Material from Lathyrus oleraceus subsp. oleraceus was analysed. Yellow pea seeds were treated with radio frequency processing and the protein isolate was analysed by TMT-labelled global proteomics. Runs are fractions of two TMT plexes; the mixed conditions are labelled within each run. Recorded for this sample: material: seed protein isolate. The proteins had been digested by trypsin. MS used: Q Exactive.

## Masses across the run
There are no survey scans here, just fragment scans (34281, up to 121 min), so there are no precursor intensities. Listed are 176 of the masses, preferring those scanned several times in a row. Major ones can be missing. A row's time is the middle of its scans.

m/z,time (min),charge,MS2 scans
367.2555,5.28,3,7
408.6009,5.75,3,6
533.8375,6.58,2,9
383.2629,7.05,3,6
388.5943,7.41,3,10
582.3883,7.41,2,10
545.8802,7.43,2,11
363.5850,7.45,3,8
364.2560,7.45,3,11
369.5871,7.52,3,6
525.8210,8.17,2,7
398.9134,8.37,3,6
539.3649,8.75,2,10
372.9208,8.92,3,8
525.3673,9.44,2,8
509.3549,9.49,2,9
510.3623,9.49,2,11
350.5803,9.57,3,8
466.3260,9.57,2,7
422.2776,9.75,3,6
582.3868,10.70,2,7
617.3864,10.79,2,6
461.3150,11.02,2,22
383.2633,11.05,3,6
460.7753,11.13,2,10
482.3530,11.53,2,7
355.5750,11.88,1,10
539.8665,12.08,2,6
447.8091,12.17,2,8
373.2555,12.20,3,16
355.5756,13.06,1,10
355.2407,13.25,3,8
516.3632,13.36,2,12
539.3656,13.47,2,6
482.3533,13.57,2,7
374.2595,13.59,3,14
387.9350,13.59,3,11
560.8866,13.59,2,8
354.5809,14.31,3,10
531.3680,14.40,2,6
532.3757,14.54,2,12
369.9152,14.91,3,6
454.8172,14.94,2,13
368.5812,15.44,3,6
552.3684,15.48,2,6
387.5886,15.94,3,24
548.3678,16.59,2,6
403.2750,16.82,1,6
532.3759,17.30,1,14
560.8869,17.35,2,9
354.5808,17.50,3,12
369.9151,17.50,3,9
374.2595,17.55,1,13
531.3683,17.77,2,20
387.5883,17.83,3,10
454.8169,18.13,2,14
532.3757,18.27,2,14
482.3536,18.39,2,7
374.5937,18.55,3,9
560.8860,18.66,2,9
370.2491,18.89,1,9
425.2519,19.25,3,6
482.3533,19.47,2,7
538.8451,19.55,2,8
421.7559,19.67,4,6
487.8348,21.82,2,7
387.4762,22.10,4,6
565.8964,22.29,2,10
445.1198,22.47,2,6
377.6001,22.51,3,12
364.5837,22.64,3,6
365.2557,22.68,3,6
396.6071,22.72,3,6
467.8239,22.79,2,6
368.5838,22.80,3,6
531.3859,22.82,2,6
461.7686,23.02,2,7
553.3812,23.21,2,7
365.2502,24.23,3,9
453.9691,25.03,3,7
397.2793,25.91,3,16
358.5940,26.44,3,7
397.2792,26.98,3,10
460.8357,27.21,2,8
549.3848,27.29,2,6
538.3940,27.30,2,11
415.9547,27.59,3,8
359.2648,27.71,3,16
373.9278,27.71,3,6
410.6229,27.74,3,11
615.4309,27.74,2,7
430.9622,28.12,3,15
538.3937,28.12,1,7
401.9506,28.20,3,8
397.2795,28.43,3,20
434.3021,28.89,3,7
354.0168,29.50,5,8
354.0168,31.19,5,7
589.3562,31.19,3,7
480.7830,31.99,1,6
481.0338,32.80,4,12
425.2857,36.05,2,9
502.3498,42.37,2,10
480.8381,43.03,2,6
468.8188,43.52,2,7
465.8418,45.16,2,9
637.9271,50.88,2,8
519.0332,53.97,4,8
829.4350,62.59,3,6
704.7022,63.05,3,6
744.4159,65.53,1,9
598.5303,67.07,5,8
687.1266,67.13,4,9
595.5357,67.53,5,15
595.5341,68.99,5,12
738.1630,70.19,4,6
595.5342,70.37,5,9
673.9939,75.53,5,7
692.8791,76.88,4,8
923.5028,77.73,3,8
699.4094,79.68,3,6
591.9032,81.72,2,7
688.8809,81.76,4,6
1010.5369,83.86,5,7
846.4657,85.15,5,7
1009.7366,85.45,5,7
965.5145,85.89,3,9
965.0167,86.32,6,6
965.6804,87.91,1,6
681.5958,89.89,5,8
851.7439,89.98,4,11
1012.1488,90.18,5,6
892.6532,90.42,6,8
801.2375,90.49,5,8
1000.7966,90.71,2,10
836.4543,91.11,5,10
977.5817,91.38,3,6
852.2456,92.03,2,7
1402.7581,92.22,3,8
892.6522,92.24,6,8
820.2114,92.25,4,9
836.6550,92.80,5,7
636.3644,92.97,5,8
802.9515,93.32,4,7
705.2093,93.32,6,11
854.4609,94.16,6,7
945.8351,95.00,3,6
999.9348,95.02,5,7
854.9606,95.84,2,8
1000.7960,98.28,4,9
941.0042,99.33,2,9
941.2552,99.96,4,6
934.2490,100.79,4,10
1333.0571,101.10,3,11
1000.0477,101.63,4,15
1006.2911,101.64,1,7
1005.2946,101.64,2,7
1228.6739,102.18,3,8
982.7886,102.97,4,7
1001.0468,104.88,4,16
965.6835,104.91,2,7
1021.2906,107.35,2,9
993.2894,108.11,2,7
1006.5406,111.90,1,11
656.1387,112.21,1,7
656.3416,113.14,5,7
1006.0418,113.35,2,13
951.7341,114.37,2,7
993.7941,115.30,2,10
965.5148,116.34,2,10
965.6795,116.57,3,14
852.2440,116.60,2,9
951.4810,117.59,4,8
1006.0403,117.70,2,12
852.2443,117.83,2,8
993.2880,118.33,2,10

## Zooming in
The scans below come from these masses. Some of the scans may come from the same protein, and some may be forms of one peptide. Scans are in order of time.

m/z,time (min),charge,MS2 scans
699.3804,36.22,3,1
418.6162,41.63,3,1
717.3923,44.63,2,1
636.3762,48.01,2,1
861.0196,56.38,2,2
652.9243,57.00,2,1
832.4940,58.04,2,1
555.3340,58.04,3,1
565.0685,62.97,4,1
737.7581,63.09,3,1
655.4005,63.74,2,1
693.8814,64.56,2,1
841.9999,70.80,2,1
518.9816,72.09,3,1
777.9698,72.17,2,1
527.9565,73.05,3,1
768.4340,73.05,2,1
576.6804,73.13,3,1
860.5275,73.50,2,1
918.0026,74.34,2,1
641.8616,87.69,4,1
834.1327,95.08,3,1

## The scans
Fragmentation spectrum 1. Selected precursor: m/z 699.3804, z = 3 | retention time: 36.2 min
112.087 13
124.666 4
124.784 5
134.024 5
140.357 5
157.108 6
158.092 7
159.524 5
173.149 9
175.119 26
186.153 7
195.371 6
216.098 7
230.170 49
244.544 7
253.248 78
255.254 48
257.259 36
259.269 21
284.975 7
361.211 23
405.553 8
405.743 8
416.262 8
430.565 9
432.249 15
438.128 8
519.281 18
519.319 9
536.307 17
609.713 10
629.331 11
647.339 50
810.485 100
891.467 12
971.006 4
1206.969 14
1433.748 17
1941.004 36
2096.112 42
First choice: [TMT6plex]-MASQPSNNARPPTVQIR
ID confidence: very high
Other contenders: n/a
From: GTP-binding protein yptm2 (KIW84_042313, A0A9D4XCN5)
Fragment assignments:
y7 810.49
b4 647.34
whole tag 230.17
y1 175.12
b1 361.21
b3 519.28
b2 432.25
immonium R-17 112.09
b4-18 629.33
y9^2 519.32
y7^2 405.74
y3 416.26
y1-17 158.09
y1-18 157.11

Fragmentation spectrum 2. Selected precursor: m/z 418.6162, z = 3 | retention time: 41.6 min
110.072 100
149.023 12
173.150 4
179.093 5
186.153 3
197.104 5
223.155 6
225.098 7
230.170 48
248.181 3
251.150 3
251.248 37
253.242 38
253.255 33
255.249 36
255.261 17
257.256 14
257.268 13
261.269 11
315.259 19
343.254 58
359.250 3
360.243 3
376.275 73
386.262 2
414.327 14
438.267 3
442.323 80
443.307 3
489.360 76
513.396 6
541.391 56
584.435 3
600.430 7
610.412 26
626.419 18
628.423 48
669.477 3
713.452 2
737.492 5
First choice: [TMT6plex]-LVVSHLK[TMT6plex]
ID confidence: very high
Other contenders: n/a
From: Glycosyltransferase (KIW84_024100, A0A9D4YFM0)
Fragment assignments:
immonium H 110.07
b2 442.32
y2 489.36
y1 376.28
b1 343.25
b3 541.39
whole tag 230.17
b4 628.42
b4-18 610.41
a1 315.26
y3 626.42
a2 414.33
int. SH 225.10
a4 600.43
a3 513.40
int. HL-28 223.16
int. SH-28 197.10
int. HL 251.15
y1-17 359.25
y4 713.45

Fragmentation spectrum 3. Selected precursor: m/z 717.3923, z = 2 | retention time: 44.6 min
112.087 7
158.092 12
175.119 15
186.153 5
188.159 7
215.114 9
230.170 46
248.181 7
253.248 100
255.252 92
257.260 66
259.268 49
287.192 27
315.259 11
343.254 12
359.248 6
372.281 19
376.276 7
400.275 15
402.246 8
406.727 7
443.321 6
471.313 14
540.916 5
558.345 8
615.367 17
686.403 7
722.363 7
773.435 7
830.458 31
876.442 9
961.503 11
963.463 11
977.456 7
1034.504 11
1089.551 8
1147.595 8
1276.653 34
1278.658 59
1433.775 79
First choice: [TMT6plex]-GLASGASGMAGLGR
ID confidence: very high
Other contenders: n/a
From: GLC7-interacting protein 2 (KIW84_061702, A0A9D4W6E2)
Fragment assignments:
precursor 1433.78
whole tag 230.17
b8 830.46
b1 287.19
a2 372.28
b5 615.37
y1 175.12
b2 400.28
b3 471.31
y1-17 158.09
y11 963.46
b9 961.50
y12 1034.50
y2-17 215.11
y10 876.44
y4 402.25
b4 558.35
y13 1147.60
b11 1089.55
immonium R-17 112.09
b6 686.40
b7 773.44
a3 443.32

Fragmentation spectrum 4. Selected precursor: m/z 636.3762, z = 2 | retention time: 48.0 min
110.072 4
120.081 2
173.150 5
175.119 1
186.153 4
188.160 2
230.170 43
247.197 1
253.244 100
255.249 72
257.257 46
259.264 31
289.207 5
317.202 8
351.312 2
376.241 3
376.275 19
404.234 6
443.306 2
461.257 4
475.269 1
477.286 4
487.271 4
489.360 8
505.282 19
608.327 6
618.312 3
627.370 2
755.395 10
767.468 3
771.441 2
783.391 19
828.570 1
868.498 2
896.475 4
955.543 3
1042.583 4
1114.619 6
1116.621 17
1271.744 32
First choice: [TMT6plex]-SSTMFIK[TMT6plex]
ID confidence: very high
Other contenders: n/a
From: Uncharacterized protein (KIW84_036123, A0A9D4Y434)
Fragment assignments:
whole tag 230.17
precursor 1271.74
y1 376.28
b3 505.28
b5 783.39
a5 755.40
b1 317.20
y2 489.36
b2 404.23
a1 289.21
b3-18 487.27
a3 477.29
b6 896.48
a2 376.24
y4 767.47
b4-18 618.31
y6 955.54
immonium F 120.08
precursor-18^2 627.37

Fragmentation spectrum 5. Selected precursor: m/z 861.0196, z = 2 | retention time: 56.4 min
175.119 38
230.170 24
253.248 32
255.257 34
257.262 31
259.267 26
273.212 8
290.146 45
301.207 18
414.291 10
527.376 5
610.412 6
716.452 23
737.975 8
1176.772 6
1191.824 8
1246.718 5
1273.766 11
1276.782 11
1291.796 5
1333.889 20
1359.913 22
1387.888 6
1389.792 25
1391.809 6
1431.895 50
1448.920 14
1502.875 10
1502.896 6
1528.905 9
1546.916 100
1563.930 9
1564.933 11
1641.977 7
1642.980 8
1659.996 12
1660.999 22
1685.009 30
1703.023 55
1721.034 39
First choice: none found

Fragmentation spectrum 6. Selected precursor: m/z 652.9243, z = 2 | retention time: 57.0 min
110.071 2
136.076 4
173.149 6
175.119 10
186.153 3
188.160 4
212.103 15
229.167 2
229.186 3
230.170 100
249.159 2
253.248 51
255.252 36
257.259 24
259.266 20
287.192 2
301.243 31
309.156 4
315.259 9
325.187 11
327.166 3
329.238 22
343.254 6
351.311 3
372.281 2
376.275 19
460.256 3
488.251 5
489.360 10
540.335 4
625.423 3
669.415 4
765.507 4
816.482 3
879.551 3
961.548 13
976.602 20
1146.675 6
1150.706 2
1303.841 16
First choice: [TMT6plex]-VPNLYIK[TMT6plex]
ID confidence: very high
Other contenders: n/a
From: Eukaryotic translation initiation factor 3 subunit C (KIW84_015904, A0A9D5BS69)
Fragment assignments:
whole tag 230.17
a1 301.24
b1 329.24
y6 976.60
y1 376.28
int. PNL 325.19
y2 489.36
int. PNLY 488.25
immonium Y 136.08
b3 540.34
y4 765.51
b5 816.48
y5 879.55

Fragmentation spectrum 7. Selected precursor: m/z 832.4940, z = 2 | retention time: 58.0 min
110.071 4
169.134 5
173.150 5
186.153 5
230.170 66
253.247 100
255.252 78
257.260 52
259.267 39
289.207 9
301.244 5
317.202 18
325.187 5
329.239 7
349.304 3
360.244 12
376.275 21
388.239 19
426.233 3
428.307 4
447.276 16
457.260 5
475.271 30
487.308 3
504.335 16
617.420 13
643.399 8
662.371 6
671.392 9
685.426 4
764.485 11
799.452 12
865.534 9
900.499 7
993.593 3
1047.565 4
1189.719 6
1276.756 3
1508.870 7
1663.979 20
First choice: [TMT6plex]-SASPVQTFLQK[TMT6plex]
ID confidence: very high
Other contenders: n/a
From: 4-hydroxy-tetrahydrodipicolinate reductase (KIW84_042735, A0A9D4XFA7)
Fragment assignments:
whole tag 230.17
b3 475.27
y1 376.28
precursor 1663.98
b2 388.24
b1 317.20
y2 504.34
a3 447.28
y3 617.42
b6 799.45
a2 360.24
y4 764.49
a1 289.21
b5 671.39
y5 865.53
a5 643.40
b7 900.50
y8 1189.72
b3-18 457.26
int. PVQ 325.19
b8 1047.57
y6 993.59
y9 1276.76
y2-17 487.31
int. PVQT 426.23

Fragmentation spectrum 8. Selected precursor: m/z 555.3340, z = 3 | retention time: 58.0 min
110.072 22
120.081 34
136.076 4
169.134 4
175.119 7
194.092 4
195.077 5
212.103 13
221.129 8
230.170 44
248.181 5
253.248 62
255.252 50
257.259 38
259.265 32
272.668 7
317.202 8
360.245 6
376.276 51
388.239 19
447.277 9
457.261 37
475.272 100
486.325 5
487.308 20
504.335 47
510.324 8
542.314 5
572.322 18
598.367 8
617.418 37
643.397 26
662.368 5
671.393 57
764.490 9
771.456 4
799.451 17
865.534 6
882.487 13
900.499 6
Same neutral mass as scan 7, at another charge and at about the same time. Shared peaks include scan 7's b5, b6, b7, y1, y2, y3, y4 and y5.
First choice: [TMT6plex]-SASPVQTFLQK[TMT6plex]
ID confidence: very high
Other contenders: n/a
From: 4-hydroxy-tetrahydrodipicolinate reductase (KIW84_042735, A0A9D4XFA7)
Fragment assignments:
b3 475.27
b5 671.39
y1 376.28
y2 504.34
whole tag 230.17
b3-18 457.26
y3 617.42
immonium F 120.08
a5 643.40
y2-17 487.31
b2 388.24
b4 572.32
b6 799.45
b7-18 882.49
a3 447.28
y4 764.49
b1 317.20
a2 360.25
y5 865.53
b7 900.50
y2-18 486.33
a6 771.46

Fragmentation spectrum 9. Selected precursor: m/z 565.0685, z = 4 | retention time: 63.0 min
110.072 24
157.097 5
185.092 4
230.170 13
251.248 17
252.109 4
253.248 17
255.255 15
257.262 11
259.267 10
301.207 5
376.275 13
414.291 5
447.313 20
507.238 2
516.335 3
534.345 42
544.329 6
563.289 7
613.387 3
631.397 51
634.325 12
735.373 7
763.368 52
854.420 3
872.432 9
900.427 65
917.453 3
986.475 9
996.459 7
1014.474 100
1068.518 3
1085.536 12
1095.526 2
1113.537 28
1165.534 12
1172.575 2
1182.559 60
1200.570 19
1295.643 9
First choice: [+229.1629]-ALC[+45.9877]AEHNVSLLTVPSAK[+229.1629]
ID confidence: high
Other contenders: n/a
From: 40S ribosomal protein S12 (KIW84_076957, A0A9D4VXW5)
Fragment assignments:
b7 1014.47
b6 900.43
b9-18 1182.56
b5 763.37
y4 631.40
y3 534.35
b8 1113.54
immonium H 110.07
y2 447.31
b9 1200.57
whole tag 230.17
y1 376.28
a8 1085.54
b4 634.33
a7 986.48
a6 872.43
b10-18 1295.64
b3 563.29
b7-18 996.46
a5 735.37
int. PS-28 157.10
b1 301.21
b2 414.29
int. HN 252.11
int. PS 185.09
y3-18 516.34
y4-18 613.39
a9 1172.58
b8-18 1095.53

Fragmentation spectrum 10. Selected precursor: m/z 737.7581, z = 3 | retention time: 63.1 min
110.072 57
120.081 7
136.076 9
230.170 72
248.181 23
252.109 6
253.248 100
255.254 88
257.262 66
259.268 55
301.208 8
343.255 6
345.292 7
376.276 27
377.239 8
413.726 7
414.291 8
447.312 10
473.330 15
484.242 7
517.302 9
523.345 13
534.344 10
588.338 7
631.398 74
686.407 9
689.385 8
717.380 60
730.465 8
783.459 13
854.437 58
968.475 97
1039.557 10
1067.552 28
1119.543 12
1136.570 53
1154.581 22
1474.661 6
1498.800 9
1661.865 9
Relative to scan 9, this peptide measures about 45.99 Da lighter. The peaks in common include scan 9's b1, b2, y1, y2, y3 and y4. Moved by the same mass: scan 9's b3 to 517.30, b4 to 588.34, b5 to 717.38, b6 to 854.44, b7 to 968.48.
First choice: [+229.1629]-ALCAEHNVSLLTVPSAK[+229.1629]
ID confidence: high
Other contenders: n/a
From: 40S ribosomal protein S12 (KIW84_076957, A0A9D4VXW5)
Fragment assignments:
b7 968.48
y4 631.40
whole tag 230.17
b5 717.38
b6 854.44
immonium H 110.07
b9-18 1136.57
b8 1067.55
y1 376.28
b9 1154.58
y3 534.34
y2 447.31
a8 1039.56
b3 517.30
y5 730.47
b1 301.21
a5 689.39
b2 414.29
b4 588.34
int. HN 252.11

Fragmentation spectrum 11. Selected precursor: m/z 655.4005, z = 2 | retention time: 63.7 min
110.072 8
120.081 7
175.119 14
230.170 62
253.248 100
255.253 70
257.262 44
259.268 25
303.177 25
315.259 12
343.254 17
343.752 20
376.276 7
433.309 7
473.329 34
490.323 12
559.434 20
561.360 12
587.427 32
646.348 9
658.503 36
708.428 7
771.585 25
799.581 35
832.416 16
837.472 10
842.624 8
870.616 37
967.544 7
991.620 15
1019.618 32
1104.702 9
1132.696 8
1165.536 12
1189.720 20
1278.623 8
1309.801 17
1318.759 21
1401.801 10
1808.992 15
First choice: [TMT6plex]-IFAFEPK[TMT6plex]
ID confidence: high
Other contenders: n/a
From: Uncharacterized protein (KIW84_036123, A0A9D4Y434)
Fragment assignments:
whole tag 230.17
y2 473.33
b1 343.25
b2 490.32
a1 315.26
b3 561.36
b5 837.47
immonium F 120.08
y1 376.28
b4 708.43
y6 967.54

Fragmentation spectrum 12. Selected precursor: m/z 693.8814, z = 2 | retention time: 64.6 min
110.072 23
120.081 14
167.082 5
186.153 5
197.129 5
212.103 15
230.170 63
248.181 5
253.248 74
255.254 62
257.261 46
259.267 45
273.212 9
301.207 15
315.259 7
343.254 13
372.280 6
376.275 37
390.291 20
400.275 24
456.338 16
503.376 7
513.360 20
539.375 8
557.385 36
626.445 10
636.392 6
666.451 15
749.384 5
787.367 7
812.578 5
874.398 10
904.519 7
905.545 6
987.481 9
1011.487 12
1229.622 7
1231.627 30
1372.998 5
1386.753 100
First choice: [+229.1629]-AVISC[+45.9877]FDK[+229.1629]
ID confidence: high
Other contenders: n/a
From: 4-hydroxy-tetrahydrodipicolinate reductase (KIW84_042735, A0A9D4XFA7)
Fragment assignments:
precursor 1386.75
whole tag 230.17
y1 376.28
b2 400.28
b3 513.36
b1 301.21
immonium F 120.08
b7 1011.49
y5 874.40
a1 273.21
y6 987.48
y4 787.37
a2 372.28
b5 749.38

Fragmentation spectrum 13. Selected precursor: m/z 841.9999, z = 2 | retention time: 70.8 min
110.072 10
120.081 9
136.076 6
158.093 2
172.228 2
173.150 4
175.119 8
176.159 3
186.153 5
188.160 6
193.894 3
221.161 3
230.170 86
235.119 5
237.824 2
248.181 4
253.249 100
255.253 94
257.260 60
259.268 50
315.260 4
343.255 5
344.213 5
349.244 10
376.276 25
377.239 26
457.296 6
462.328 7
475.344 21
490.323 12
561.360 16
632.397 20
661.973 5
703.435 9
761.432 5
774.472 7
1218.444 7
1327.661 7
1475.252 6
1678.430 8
First choice: [TMT6plex]-FIAAAAFTADVK[TMT6plex]
ID confidence: very high
Other contenders: n/a
From: Transducin beta-like protein 2 (KIW84_033831, A0A9D4XWY0)
Fragment assignments:
whole tag 230.17
b1 377.24
y1 376.28
y2 475.34
b4 632.40
b3 561.36
b2 490.32
a1 349.24
immonium F 120.08
b5 703.44
b6 774.47
a2 462.33

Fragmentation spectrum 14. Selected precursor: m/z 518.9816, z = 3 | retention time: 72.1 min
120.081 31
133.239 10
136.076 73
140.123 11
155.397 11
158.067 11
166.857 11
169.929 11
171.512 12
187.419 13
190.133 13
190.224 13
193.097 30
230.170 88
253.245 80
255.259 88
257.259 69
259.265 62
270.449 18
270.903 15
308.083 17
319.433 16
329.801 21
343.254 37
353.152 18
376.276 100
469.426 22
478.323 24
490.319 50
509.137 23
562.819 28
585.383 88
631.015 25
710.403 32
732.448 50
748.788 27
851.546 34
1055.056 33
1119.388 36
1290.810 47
First choice: [TMT6plex]-IIEFLGYNK[TMT6plex]
ID confidence: very high
Other contenders: n/a
From: protein disulfide-isomerase (KIW84_058213, A0A9D4X5R9)
Fragment assignments:
y1 376.28
b3 585.38
whole tag 230.17
immonium Y 136.08
y2 490.32
b4 732.45
b1 343.25
y4 710.40
immonium F 120.08

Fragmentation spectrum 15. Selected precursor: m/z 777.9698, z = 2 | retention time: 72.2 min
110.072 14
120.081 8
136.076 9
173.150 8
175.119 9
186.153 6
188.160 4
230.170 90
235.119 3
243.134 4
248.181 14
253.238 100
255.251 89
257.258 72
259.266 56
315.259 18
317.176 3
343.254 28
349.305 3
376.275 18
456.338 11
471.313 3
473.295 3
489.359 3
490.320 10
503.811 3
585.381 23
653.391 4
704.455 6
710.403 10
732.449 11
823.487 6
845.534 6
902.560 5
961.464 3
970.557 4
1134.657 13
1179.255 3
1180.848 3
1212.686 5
Same neutral mass as scan 14, in a different charge state and at about the same time. The peaks in common include that scan's b1, b3, b4, y1, y2 and y4.
First choice: [TMT6plex]-IIEFLGYNK[TMT6plex]
ID confidence: very high
Other contenders: n/a
From: protein disulfide-isomerase (KIW84_058213, A0A9D4X5R9)
Fragment assignments:
whole tag 230.17
b1 343.25
b3 585.38
a1 315.26
y1 376.28
b2 456.34
b4 732.45
y2 490.32
y4 710.40
immonium Y 136.08
immonium F 120.08
a4 704.46
b5 845.53
y5 823.49
b6 902.56
y8 1212.69
y6 970.56
y2-17 473.30

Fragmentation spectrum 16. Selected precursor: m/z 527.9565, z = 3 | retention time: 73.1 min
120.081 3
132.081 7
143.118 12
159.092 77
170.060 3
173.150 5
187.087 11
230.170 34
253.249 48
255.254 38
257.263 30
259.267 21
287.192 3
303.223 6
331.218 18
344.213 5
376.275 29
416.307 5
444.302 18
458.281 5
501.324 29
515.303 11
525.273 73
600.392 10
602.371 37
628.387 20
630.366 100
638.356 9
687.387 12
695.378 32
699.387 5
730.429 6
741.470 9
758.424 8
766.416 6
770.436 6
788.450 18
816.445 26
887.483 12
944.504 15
First choice: [+229.1629]-TLGEWAGLC[+45.9877]K[+229.1629]
ID confidence: high
Other contenders: n/a
From: 40S ribosomal protein S12 (KIW84_076957, A0A9D4VXW5)
Fragment assignments:
b4 630.37
immonium W 159.09
y2 525.27
a4 602.37
whole tag 230.17
y4 695.38
y1 376.28
b3 501.32
b5 816.45
b1 331.22
b2 444.30
a5 788.45
b7 944.50
b6 887.48
y3 638.36
y5 766.42
a1 303.22
a2 416.31

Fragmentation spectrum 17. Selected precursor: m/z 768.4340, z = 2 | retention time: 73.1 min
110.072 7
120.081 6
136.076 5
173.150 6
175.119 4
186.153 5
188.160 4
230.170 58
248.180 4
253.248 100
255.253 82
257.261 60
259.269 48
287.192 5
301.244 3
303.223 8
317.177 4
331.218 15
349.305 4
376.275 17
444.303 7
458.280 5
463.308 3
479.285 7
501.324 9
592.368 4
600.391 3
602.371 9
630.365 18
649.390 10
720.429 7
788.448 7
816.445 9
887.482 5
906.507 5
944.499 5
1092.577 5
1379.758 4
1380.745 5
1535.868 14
Compared with scan 16, the neutral mass is about 45.99 Da lighter. Recurring here: that scan's b1, b2, b3, b4, b5, b6, b7 and y1. Moved by the same mass: scan 16's y2 to 479.29, y3 to 592.37, y4 to 649.39, y5 to 720.43.
First choice: [+229.1629]-TLGEWAGLCK[+229.1629]
ID confidence: high
Other contenders: n/a
From: 40S ribosomal protein S12 (KIW84_076957, A0A9D4VXW5)
Fragment assignments:
whole tag 230.17
b4 630.37
y1 376.28
b1 331.22
precursor 1535.87
y4 649.39
b5 816.45
a4 602.37
b3 501.32
a1 303.22
y2 479.29
y5 720.43
b2 444.30
a5 788.45
y8 1092.58
b6 887.48
y6 906.51
b7 944.50
y3 592.37

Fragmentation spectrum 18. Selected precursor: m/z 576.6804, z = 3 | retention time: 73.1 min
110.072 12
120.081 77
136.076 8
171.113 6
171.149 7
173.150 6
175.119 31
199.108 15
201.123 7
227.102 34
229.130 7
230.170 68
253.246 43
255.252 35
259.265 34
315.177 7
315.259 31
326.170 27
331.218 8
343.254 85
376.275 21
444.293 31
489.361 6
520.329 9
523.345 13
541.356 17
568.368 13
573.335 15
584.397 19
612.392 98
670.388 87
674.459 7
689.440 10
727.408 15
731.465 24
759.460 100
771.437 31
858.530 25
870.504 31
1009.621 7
First choice: [TMT6plex]-IPTAFVVTPEVVAR
ID confidence: very high
Other contenders: n/a
From: Eukaryotic translation initiation factor 3 subunit C (KIW84_015904, A0A9D5BS69)
Fragment assignments:
b5 759.46
b4 612.39
y6 670.39
b1 343.25
immonium F 120.08
whole tag 230.17
int. PE 227.10
a1 315.26
y8 870.50
y1 175.12
y4 444.29
y7 771.44
int. PEV 326.17
b6 858.53
a5 731.47
a4 584.40
b3 541.36
y5 573.34
int. PT 199.11
b3-18 523.35
int. VT 201.12
y2-17 229.13
int. VA 171.11

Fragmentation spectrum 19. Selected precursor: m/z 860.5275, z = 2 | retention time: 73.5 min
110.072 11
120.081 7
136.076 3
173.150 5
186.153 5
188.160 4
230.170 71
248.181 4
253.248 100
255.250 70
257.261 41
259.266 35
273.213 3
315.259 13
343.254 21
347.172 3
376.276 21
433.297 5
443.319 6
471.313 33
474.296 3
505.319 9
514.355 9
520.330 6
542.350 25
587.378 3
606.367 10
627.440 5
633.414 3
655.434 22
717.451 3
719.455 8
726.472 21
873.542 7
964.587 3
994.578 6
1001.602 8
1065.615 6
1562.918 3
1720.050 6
First choice: [TMT6plex]-LQALAFQLTEK[TMT6plex]
ID confidence: very high
Other contenders: n/a
From: Eukaryotic translation initiation factor 3 subunit C (KIW84_015904, A0A9D5BS69)
Fragment assignments:
whole tag 230.17
b2 471.31
b3 542.35
b4 655.43
y1 376.28
b5 726.47
b1 343.25
a1 315.26
y3 606.37
y2 505.32
a3 514.36
y4 719.46
b7 1001.60
immonium F 120.08
b6 873.54
a2 443.32
y7 1065.62
precursor 1720.05
y6 994.58
a4 627.44
int. AFQ 347.17

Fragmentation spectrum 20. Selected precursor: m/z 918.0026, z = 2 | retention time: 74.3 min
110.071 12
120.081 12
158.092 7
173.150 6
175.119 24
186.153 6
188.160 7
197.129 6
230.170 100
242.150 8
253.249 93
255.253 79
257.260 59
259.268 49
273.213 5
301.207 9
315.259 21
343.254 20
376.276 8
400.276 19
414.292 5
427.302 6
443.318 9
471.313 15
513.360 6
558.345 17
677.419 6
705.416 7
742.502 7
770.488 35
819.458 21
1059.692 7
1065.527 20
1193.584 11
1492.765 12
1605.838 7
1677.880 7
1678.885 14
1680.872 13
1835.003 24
First choice: [TMT6plex]-LGASFNMDQIQLIR
ID confidence: very high
Other contenders: n/a
From: 4-hydroxy-tetrahydrodipicolinate reductase (KIW84_042735, A0A9D4XFA7)
Fragment assignments:
whole tag 230.17
y6 770.49
y1 175.12
precursor 1835.00
b6 819.46
a1 315.26
b8 1065.53
b1 343.25
b2 400.28
b4 558.35
b3 471.31
immonium F 120.08
y13 1492.77
b9 1193.58
a3 443.32
y1-17 158.09
b5 705.42
a5 677.42

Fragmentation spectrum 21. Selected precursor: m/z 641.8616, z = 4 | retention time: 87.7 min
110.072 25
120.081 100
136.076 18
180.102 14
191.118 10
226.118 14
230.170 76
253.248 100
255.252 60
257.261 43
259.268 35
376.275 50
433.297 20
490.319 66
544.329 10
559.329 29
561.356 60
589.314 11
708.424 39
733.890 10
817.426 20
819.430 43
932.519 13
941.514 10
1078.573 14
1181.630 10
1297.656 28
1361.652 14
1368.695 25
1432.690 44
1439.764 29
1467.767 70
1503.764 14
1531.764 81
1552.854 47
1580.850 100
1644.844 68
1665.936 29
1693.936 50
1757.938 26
First choice: [TMT6plex]-M[Oxidation]LNEDELRDAVLLVFANK[TMT6plex]
ID confidence: very high
Other contenders: n/a
From: ADP-ribosylation factor (KIW84_023162, A0A9D5BBI8)
Fragment assignments:
b12-64 1580.85
immonium F 120.08
b11 1531.76
whole tag 230.17
b11-64 1467.77
b12 1644.84
y2 490.32
y3 561.36
b13-64 1693.94
y1 376.28
b10 1432.69
y4 708.42
b9-64 1297.66
b13 1757.94
b10-64 1368.70
b9 1361.65
a11 1503.76
y3-17 544.33

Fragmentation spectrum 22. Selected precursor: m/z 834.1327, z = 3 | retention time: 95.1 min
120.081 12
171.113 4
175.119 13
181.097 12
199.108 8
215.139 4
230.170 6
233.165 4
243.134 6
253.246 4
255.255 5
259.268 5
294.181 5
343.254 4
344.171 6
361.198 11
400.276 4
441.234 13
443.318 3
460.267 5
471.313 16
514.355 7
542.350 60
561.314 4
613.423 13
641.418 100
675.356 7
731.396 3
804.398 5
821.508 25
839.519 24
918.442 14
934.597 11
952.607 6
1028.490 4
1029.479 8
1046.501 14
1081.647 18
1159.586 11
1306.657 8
First choice: [TMT6plex]-LGAAVPTIELFLQNENTVWR
ID confidence: very high
Other contenders: n/a
From: GLC7-interacting protein 2 (KIW84_061702, A0A9D4W6E2)
Fragment assignments:
b5 641.42
b4 542.35
b7-18 821.51
b7 839.52
b9 1081.65
b3 471.31
y8 1046.50
y7 918.44
a5 613.42
y1 175.12
int. PTIE 441.23
immonium F 120.08
int. PT-18 181.10
y2 361.20
b8-18 934.60
y9 1159.59
int. PT 199.11
y10 1306.66
y8-17 1029.48
y5 675.36
a4 514.36
b8 952.61
y2-17 344.17
whole tag 230.17
int. IE 243.13
y6 804.40
y3 460.27
y8-18 1028.49
b2 400.28
int. AV 171.11
y4 561.31
int. TI 215.14
b1 343.25
a3 443.32

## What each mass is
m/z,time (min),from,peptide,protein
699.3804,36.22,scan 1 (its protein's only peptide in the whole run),[TMT6plex]-MASQPSNNARPPTVQIR,GTP-binding protein yptm2 (A0A9D4XCN5) (rests on one peptide)
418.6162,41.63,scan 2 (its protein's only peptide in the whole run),[TMT6plex]-LVVSHLK[TMT6plex],Glycosyltransferase (A0A9D4YFM0) (rests on one peptide)
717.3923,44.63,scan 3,[TMT6plex]-GLASGASGMAGLGR,GLC7-interacting protein 2 (A0A9D4W6E2)
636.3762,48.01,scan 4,[TMT6plex]-SSTMFIK[TMT6plex],Uncharacterized protein (A0A9D4Y434)
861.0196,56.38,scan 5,no label,-
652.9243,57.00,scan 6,[TMT6plex]-VPNLYIK[TMT6plex],Eukaryotic translation initiation factor 3 subunit C (A0A9D5BS69)
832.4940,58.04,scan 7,[TMT6plex]-SASPVQTFLQK[TMT6plex],4-hydroxy-tetrahydrodipicolinate reductase (A0A9D4XFA7)
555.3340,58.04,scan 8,[TMT6plex]-SASPVQTFLQK[TMT6plex],4-hydroxy-tetrahydrodipicolinate reductase (A0A9D4XFA7)
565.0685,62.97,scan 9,[+229.1629]-ALC[+45.9877]AEHNVSLLTVPSAK[+229.1629],40S ribosomal protein S12 (A0A9D4VXW5)
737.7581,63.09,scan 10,[+229.1629]-ALCAEHNVSLLTVPSAK[+229.1629],40S ribosomal protein S12 (A0A9D4VXW5)
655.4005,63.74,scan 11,[TMT6plex]-IFAFEPK[TMT6plex],Uncharacterized protein (A0A9D4Y434)
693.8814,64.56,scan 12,[+229.1629]-AVISC[+45.9877]FDK[+229.1629],4-hydroxy-tetrahydrodipicolinate reductase (A0A9D4XFA7)
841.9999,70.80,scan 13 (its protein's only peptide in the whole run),[TMT6plex]-FIAAAAFTADVK[TMT6plex],Transducin beta-like protein 2 (A0A9D4XWY0) (rests on one peptide)
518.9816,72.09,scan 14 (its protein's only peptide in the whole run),[TMT6plex]-IIEFLGYNK[TMT6plex],protein disulfide-isomerase (A0A9D4X5R9) (rests on one peptide)
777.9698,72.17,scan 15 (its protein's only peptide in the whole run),[TMT6plex]-IIEFLGYNK[TMT6plex],protein disulfide-isomerase (A0A9D4X5R9) (rests on one peptide)
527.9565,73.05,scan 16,[+229.1629]-TLGEWAGLC[+45.9877]K[+229.1629],40S ribosomal protein S12 (A0A9D4VXW5)
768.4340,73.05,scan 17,[+229.1629]-TLGEWAGLCK[+229.1629],40S ribosomal protein S12 (A0A9D4VXW5)
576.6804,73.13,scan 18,[TMT6plex]-IPTAFVVTPEVVAR,Eukaryotic translation initiation factor 3 subunit C (A0A9D5BS69)
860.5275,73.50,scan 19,[TMT6plex]-LQALAFQLTEK[TMT6plex],Eukaryotic translation initiation factor 3 subunit C (A0A9D5BS69)
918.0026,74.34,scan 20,[TMT6plex]-LGASFNMDQIQLIR,4-hydroxy-tetrahydrodipicolinate reductase (A0A9D4XFA7)
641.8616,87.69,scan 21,[TMT6plex]-M[Oxidation]LNEDELRDAVLLVFANK[TMT6plex],ADP-ribosylation factor (A0A9D5BBI8)
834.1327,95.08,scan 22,[TMT6plex]-LGAAVPTIELFLQNENTVWR,GLC7-interacting protein 2 (A0A9D4W6E2)

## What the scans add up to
- Scans 3 and 22: 2 peptides of GLC7-interacting protein 2 (KIW84_061702, A0A9D4W6E2). These scans cover residues 170-183 and 344-363 of its 436 residues.
- Scans 4 and 11: 2 peptides of Uncharacterized protein (KIW84_036123, A0A9D4Y434). These scans cover residues 177-183 and 249-255 of its 471 residues.
- Scans 6, 18 and 19: 3 peptides of Eukaryotic translation initiation factor 3 subunit C (KIW84_015904, A0A9D5BS69). These scans cover residues 114-120, 472-485 and 796-806 of its 929 residues.
- Scans 7, 8, 12 and 20: 3 peptides of 4-hydroxy-tetrahydrodipicolinate reductase (KIW84_042735, A0A9D4XFA7). These scans cover residues 50-60 and 240-261 of its 344 residues.
- Scans 9, 10, 16 and 17: 2 peptides of 40S ribosomal protein S12 (KIW84_076957, A0A9D4VXW5). These scans cover residues 80-106 of its 144 residues.